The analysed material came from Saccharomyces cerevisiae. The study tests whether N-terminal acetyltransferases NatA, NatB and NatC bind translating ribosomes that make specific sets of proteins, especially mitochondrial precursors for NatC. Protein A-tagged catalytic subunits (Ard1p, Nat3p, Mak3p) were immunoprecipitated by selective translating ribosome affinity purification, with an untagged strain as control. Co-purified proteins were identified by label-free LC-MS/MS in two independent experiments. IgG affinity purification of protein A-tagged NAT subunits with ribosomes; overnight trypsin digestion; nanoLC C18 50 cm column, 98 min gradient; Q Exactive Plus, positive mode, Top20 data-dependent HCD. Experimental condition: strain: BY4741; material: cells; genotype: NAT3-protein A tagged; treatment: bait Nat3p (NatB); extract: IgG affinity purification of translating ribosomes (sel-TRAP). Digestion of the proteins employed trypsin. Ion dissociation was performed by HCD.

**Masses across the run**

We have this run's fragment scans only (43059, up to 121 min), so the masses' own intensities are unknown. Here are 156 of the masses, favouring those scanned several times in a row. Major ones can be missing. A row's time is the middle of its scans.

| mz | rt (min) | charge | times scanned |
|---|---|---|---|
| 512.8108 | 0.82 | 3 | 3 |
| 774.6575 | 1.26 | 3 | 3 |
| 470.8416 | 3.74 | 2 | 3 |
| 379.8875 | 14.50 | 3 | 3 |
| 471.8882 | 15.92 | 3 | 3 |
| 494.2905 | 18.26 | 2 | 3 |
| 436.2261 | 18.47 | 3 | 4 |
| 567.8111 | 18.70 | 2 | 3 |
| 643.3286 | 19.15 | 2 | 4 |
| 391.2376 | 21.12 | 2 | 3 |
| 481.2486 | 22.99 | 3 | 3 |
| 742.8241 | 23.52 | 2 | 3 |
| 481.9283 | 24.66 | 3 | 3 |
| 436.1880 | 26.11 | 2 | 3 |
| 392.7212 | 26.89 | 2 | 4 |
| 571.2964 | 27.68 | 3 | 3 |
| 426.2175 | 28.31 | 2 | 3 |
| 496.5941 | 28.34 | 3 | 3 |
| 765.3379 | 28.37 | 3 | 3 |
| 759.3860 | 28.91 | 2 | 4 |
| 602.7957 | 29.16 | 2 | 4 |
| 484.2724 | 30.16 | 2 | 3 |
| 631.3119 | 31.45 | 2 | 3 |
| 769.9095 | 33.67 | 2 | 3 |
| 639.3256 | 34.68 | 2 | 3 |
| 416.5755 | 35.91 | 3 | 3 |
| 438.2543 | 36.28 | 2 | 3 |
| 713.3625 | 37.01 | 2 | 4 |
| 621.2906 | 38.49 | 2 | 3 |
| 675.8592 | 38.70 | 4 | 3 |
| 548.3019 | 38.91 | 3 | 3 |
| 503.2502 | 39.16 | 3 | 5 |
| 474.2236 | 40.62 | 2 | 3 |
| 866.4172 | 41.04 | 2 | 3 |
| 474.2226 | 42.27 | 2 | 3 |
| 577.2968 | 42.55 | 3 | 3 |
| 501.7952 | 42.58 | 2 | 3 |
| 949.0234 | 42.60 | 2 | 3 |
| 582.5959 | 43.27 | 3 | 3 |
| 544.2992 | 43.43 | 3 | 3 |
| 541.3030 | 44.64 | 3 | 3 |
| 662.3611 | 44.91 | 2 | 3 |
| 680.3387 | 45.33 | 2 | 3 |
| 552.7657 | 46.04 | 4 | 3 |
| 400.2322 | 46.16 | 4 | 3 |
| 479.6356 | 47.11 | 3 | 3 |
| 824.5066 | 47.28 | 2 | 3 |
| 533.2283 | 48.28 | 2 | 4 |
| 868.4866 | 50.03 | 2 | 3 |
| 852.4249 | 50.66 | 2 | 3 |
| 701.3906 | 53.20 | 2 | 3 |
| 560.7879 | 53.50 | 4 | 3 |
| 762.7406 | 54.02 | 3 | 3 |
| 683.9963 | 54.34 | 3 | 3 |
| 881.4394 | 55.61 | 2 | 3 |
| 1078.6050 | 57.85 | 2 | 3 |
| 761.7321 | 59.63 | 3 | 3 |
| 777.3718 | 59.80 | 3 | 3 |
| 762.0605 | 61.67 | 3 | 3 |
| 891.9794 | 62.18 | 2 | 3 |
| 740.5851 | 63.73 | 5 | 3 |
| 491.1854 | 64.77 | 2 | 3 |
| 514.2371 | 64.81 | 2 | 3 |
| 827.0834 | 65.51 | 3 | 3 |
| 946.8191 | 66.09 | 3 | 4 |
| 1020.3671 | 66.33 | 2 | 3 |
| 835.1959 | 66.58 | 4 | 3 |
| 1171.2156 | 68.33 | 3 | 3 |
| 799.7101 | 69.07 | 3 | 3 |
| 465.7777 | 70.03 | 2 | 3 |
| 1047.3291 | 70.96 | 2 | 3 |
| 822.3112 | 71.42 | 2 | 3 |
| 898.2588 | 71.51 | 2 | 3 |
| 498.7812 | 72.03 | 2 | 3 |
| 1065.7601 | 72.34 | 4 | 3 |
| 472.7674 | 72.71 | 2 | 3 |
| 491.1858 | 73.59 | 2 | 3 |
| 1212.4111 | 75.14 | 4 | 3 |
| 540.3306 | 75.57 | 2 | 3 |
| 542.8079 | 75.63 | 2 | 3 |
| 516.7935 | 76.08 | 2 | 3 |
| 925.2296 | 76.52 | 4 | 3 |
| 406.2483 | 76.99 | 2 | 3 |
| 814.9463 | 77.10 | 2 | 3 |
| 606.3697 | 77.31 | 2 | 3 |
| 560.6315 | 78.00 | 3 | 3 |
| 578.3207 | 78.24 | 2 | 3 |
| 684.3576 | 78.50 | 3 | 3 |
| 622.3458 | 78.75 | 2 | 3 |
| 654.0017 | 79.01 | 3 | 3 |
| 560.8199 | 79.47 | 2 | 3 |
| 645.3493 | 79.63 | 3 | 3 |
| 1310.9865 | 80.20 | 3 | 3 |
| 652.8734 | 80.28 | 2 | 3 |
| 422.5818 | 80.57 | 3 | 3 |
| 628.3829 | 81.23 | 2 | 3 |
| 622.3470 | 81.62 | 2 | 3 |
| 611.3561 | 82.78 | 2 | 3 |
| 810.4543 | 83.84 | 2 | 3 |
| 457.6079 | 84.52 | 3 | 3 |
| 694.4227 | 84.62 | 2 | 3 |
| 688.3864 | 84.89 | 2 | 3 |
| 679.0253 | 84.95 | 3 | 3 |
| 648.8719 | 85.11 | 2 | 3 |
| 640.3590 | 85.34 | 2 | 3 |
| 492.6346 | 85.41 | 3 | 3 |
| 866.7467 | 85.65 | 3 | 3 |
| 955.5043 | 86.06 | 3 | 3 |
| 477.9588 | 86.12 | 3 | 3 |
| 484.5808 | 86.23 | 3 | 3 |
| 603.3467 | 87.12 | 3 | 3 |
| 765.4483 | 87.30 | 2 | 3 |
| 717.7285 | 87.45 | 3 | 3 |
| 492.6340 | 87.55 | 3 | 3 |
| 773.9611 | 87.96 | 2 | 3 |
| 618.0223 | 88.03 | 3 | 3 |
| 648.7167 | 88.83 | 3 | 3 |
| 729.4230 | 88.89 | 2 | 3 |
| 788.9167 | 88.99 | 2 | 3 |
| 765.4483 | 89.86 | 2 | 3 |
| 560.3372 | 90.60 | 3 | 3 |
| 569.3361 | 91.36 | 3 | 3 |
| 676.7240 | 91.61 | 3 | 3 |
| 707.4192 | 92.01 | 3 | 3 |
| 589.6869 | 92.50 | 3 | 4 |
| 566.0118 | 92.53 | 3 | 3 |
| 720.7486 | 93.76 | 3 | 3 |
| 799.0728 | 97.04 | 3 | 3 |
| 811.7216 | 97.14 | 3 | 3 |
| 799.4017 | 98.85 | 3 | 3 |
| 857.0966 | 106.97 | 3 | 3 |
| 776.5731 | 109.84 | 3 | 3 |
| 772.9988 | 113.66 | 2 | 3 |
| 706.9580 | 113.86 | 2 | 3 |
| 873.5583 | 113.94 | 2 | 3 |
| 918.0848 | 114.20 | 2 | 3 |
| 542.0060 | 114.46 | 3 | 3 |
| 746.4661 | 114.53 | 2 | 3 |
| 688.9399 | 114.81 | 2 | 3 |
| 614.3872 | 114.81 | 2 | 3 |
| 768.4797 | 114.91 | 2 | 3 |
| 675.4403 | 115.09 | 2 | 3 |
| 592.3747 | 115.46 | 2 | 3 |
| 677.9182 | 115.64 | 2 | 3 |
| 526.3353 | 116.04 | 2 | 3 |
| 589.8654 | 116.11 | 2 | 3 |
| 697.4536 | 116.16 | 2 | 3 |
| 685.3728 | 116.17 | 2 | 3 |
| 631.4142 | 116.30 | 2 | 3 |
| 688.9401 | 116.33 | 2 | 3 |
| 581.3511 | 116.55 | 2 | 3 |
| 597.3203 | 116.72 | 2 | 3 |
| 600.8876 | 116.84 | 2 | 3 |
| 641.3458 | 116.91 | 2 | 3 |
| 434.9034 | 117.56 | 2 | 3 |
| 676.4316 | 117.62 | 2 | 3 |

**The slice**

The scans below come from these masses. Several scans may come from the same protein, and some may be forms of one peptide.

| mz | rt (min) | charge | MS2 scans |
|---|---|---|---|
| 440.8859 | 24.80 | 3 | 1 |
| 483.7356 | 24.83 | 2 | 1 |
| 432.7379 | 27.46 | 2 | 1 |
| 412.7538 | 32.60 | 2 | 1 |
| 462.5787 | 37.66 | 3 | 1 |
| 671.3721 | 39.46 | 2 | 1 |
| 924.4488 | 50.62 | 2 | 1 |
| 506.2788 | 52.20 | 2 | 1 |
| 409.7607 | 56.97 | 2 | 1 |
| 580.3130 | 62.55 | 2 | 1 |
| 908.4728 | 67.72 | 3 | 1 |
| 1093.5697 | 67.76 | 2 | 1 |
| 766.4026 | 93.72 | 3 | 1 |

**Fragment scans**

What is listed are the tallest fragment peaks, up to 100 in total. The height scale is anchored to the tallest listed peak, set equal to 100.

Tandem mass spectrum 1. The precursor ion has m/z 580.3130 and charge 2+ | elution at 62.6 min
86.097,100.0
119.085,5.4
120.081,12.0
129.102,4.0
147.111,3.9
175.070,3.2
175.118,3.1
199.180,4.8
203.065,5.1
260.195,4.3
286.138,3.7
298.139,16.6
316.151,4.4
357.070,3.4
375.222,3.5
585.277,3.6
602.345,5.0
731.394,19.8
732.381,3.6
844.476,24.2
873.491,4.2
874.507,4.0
Proposed sequence: DSILENLDLK
Assignment confidence: 0.99
Ions assigned:
147.111: y1
260.195: y2
375.222: y3
602.345: y5
731.394: y6
844.476: y7
203.065: b2
316.151: b3
129.102: y1-H2O
298.139: b3-H2O
175.070: a2
86.097: imm. L/I

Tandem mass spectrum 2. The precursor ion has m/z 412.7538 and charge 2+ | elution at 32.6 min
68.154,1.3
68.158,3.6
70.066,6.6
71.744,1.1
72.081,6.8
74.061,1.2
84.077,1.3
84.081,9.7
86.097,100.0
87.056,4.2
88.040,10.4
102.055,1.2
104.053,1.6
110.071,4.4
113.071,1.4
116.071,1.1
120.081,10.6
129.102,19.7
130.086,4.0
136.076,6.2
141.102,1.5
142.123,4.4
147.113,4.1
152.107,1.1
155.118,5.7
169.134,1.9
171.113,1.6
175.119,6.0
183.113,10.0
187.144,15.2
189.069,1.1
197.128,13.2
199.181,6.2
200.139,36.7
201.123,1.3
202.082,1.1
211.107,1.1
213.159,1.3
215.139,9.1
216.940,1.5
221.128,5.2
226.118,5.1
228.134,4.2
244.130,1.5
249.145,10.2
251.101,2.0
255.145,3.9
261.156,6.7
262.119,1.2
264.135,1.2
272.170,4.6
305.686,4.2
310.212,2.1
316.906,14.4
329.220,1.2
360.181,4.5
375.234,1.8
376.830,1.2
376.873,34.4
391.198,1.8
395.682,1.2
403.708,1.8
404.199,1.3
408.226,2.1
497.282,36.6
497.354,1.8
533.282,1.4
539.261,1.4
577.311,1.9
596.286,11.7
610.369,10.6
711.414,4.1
Proposed sequence: LTLPQPR
Assignment confidence: 0.95
Ions assigned:
175.119: y1
272.170: y2
497.282: y4
249.145: y4 2+
610.369: y5
305.686: y5 2+
711.414: y6
215.139: b2
255.145: y2-NH3
197.128: b2-H2O
310.212: b3-H2O
187.144: a2
226.118: internal PQ
70.066: imm. P
74.061: imm. T
86.097: imm. L/I

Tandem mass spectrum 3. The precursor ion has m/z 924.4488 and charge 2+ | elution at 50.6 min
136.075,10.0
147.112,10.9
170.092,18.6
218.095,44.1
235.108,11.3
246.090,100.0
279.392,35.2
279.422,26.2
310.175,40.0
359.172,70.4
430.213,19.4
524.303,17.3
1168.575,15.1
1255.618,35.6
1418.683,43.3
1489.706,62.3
Proposed sequence: NMIAYSNESNSLTIYK
Assignment confidence: 0.99
Ions assigned:
147.112: y1
310.175: y2
524.303: y4
1168.575: y10
1255.618: y11
1418.683: y12
1489.706: y13
246.090: b2
359.172: b3
430.213: b4
218.095: a2
235.108: internal AY
136.075: imm. Y

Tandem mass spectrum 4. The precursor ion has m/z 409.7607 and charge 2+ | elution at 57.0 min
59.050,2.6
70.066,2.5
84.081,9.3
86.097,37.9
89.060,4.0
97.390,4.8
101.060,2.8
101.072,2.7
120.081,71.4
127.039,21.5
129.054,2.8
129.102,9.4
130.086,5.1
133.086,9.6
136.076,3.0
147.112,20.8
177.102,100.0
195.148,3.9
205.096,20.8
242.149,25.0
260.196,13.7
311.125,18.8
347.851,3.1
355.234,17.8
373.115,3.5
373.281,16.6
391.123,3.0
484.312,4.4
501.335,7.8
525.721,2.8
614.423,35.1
Proposed sequence: GFLQLLK
Assignment confidence: 0.99
Ions assigned:
147.112: y1
260.196: y2
373.281: y3
501.335: y4
614.423: y5
205.096: b2
129.102: y1-H2O
130.086: y1-NH3
484.312: y4-NH3
177.102: a2
242.149: internal LQ
355.234: internal LQL
84.081: imm. K-NH3
86.097: imm. L/I
101.072: imm. Q
120.081: imm. F

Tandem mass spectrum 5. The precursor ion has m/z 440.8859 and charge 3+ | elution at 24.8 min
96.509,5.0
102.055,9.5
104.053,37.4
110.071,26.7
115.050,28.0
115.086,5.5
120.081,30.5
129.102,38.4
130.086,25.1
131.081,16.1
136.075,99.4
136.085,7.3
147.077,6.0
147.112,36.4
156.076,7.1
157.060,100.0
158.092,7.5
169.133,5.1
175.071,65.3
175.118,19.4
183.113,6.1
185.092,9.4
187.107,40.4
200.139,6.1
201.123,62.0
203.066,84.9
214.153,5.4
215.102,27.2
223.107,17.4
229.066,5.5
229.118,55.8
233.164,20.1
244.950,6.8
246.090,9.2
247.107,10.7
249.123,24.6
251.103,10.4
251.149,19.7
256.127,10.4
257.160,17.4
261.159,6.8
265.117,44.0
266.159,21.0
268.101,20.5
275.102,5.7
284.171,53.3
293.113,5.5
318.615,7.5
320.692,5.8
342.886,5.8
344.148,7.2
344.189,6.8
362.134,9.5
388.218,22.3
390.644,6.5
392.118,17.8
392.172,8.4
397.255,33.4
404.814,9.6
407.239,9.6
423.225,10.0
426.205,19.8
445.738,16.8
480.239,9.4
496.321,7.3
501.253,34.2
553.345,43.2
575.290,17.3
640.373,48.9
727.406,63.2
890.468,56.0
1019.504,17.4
Proposed sequence: SDVEYSSGVLHK
Assignment confidence: 0.99
Ions assigned:
147.112: y1
284.171: y2
397.255: y3
496.321: y4
553.345: y5
640.373: y6
320.692: y6 2+
727.406: y7
890.468: y8
445.738: y8 2+
1019.504: y9
203.066: b2
129.102: y1-H2O
130.086: y1-NH3
266.159: y2-H2O
501.253: y9-H2O 2+
175.071: a2
187.107: internal DV-CO
201.123: internal VE-CO
215.102: internal DV
223.107: internal YS-CO
229.118: internal VE
251.103: internal YS
251.149: internal LH
265.117: internal EY-CO
275.102: internal EY-H2O
293.113: internal EY
407.239: internal GVLH
102.055: imm. E
110.071: imm. H
136.075: imm. Y

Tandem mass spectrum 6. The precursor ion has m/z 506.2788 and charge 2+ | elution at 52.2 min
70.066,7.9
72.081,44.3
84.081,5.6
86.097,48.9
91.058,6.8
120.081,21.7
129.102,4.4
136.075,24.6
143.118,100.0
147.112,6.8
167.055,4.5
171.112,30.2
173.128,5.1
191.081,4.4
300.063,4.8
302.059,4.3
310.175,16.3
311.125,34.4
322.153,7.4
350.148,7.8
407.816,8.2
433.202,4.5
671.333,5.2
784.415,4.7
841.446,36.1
Proposed sequence: AVGLDFVYK
Assignment confidence: 0.99
Ions assigned:
147.112: y1
310.175: y2
671.333: y5
784.415: y6
841.446: y7
171.112: b2
129.102: y1-H2O
143.118: a2
72.081: imm. V
84.081: imm. K-NH3
86.097: imm. L/I
120.081: imm. F
136.075: imm. Y

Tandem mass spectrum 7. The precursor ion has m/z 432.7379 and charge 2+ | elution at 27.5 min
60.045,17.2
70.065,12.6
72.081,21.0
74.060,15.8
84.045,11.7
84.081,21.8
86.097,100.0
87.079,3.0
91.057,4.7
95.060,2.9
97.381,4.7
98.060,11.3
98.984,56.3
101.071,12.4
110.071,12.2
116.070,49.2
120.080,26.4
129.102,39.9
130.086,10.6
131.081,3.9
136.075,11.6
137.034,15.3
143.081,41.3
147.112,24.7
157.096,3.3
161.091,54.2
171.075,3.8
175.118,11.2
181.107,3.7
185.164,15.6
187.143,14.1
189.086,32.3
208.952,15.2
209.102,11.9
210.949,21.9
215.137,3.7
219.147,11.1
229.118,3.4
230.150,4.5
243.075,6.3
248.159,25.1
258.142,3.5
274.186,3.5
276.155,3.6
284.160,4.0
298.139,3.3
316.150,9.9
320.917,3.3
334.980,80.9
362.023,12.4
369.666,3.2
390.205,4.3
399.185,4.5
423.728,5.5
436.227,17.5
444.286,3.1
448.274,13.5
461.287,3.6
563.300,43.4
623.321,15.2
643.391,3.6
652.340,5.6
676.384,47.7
Proposed sequence: STLDSLTK
Assignment confidence: 0.99
Ions assigned:
147.112: y1
248.159: y2
448.274: y4
563.300: y5
676.384: y6
189.086: b2
129.102: y1-H2O
130.086: y1-NH3
230.150: y2-H2O
171.075: b2-H2O
284.160: b3-H2O
399.185: b4-H2O
60.045: a1
161.091: a2
423.728: precursor-H2O 2+
298.139: internal LDS-H2O
316.150: internal LDS
74.060: imm. T
84.081: imm. K-NH3
86.097: imm. L/I

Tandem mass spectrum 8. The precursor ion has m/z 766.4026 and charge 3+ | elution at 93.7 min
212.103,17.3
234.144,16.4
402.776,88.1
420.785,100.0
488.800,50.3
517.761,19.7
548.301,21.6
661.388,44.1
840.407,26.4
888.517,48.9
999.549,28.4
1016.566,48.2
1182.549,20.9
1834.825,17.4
Proposed sequence: NPPETTSLINDVQNLLNSISK
Assignment confidence: 0.90
Ions assigned:
234.144: y2
548.301: y5
661.388: y6
888.517: y8
1016.566: y9
212.103: b2
840.407: b8
1182.549: b11
999.549: y9-NH3

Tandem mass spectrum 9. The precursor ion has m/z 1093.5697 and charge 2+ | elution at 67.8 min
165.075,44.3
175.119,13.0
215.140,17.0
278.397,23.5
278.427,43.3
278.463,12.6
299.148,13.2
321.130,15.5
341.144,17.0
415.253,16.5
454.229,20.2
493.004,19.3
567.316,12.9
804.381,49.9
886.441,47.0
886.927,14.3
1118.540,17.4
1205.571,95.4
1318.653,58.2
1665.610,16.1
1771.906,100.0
Proposed sequence: LSITPQDIISSNIGENELSR
Assignment confidence: 0.90
Ions assigned:
175.119: y1
804.381: y7
1118.540: y10
1205.571: y11
1318.653: y12
886.441: y16 2+
415.253: b4
215.140: internal IT
341.144: internal PQD
454.229: internal PQDI

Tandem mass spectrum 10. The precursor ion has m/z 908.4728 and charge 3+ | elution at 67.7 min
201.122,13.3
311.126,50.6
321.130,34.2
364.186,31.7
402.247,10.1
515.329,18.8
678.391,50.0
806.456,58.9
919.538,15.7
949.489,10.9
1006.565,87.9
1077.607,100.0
Proposed sequence: SLYLTGGQQPTASDNIASLQYINIR
Assignment confidence: 0.90
Ions assigned:
402.247: y3
515.329: y4
678.391: y5
806.456: y6
919.538: y7
1006.565: y8
1077.607: y9
201.122: b2
364.186: b3

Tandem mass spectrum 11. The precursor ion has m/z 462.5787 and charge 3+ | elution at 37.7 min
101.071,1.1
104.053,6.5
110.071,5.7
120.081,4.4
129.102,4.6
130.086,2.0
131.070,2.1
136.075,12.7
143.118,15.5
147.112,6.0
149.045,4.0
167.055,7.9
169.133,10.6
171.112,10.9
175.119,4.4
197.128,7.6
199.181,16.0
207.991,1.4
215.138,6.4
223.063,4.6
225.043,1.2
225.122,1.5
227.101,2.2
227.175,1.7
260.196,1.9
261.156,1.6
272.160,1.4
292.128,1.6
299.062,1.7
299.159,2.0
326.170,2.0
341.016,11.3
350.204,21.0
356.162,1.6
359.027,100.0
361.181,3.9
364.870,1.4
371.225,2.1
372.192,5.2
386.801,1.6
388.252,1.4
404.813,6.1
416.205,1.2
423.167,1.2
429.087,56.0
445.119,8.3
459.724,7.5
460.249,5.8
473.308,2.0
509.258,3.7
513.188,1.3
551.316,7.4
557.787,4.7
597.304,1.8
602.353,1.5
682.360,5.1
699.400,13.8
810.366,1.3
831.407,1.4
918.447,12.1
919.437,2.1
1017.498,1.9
Proposed sequence: GLTPVSSFHVADR
Assignment confidence: 0.99
Ions assigned:
175.119: y1
361.181: y3
460.249: y4
597.304: y5
299.159: y5 2+
831.407: y7
416.205: y7 2+
918.447: y8
459.724: y8 2+
1017.498: y9
509.258: y9 2+
557.787: y10 2+
372.192: y10 3+
171.112: b2
272.160: b3
143.118: a2
110.071: imm. H
120.081: imm. F

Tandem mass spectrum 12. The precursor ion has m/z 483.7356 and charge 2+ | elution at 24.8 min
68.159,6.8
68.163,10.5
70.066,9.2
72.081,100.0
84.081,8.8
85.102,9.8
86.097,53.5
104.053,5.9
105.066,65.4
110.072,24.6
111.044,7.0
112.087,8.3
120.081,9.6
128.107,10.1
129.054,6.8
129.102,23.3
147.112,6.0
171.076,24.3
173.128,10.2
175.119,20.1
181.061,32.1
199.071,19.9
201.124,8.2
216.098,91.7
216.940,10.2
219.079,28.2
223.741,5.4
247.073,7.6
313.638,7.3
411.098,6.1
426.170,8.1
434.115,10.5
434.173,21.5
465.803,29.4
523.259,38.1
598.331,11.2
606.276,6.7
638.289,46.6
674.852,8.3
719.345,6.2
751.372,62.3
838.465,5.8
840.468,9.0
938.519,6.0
Proposed sequence: SQLDNSFR
Assignment confidence: 0.98
Ions assigned:
175.119: y1
523.259: y4
638.289: y5
751.372: y6
216.098: b2
199.071: b2-NH3
86.097: imm. L/I
112.087: imm. R-NH3
120.081: imm. F

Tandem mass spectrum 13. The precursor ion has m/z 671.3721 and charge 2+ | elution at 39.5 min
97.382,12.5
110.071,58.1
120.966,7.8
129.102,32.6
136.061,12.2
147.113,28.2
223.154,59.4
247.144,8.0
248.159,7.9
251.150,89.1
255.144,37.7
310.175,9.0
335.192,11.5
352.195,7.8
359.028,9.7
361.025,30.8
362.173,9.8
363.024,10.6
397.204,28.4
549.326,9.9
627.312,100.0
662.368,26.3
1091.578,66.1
Proposed sequence: HLTNVLDTISTK
Assignment confidence: 0.99
Ions assigned:
147.113: y1
248.159: y2
335.192: y3
549.326: y5
1091.578: y10
251.150: b2
352.195: b3
129.102: y1-H2O
223.154: a2
662.368: precursor-H2O 2+
110.071: imm. H

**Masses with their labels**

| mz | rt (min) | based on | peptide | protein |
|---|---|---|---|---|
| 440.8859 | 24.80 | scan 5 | SDVEYSSGVLHK | PRP19 |
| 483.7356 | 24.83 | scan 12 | SQLDNSFR | YMR102C |
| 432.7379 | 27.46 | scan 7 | STLDSLTK | PRP19 |
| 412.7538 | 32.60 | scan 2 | LTLPQPR | SMD1 |
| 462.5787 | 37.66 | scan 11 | GLTPVSSFHVADR | YMR102C |
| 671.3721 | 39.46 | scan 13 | HLTNVLDTISTK | SWI6 |
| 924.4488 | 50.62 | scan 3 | NMIAYSNESNSLTIYK | PRP19 |
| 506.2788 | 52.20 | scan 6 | AVGLDFVYK | EXO84 |
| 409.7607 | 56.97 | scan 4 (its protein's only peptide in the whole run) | GFLQLLK | RTS2 (rests on one peptide) |
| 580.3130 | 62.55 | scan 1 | DSILENLDLK | SWI6 |
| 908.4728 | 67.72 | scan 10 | SLYLTGGQQPTASDNIASLQYINIR | SMD1 |
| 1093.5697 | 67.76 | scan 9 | LSITPQDIISSNIGENELSR | YPK3 |
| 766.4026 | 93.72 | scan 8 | NPPETTSLINDVQNLLNSISK | SWI6 |

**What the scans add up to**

- Scans 1, 8 and 13: 3 peptides of Regulatory protein SWI6 (SWI6, P09959). These scans cover residues 447-456, 552-572 and 736-747 of its 803 residues.
- Scans 2 and 10: 2 peptides of Small nuclear ribonucleoprotein Sm D1 (SMD1, Q02260). These scans cover residues 45-51 and 64-88 of its 146 residues.
- Scans 3, 5 and 7: 3 peptides of Pre-mRNA-processing factor 19 (PRP19, P32523). These scans cover residues 100-107, 329-340 and 434-449 of its 503 residues.
- Scans 11 and 12: 2 peptides of WD repeat-containing protein YMR102C (YMR102C, Q03177). These scans cover residues 392-404 and 436-443 of its 834 residues.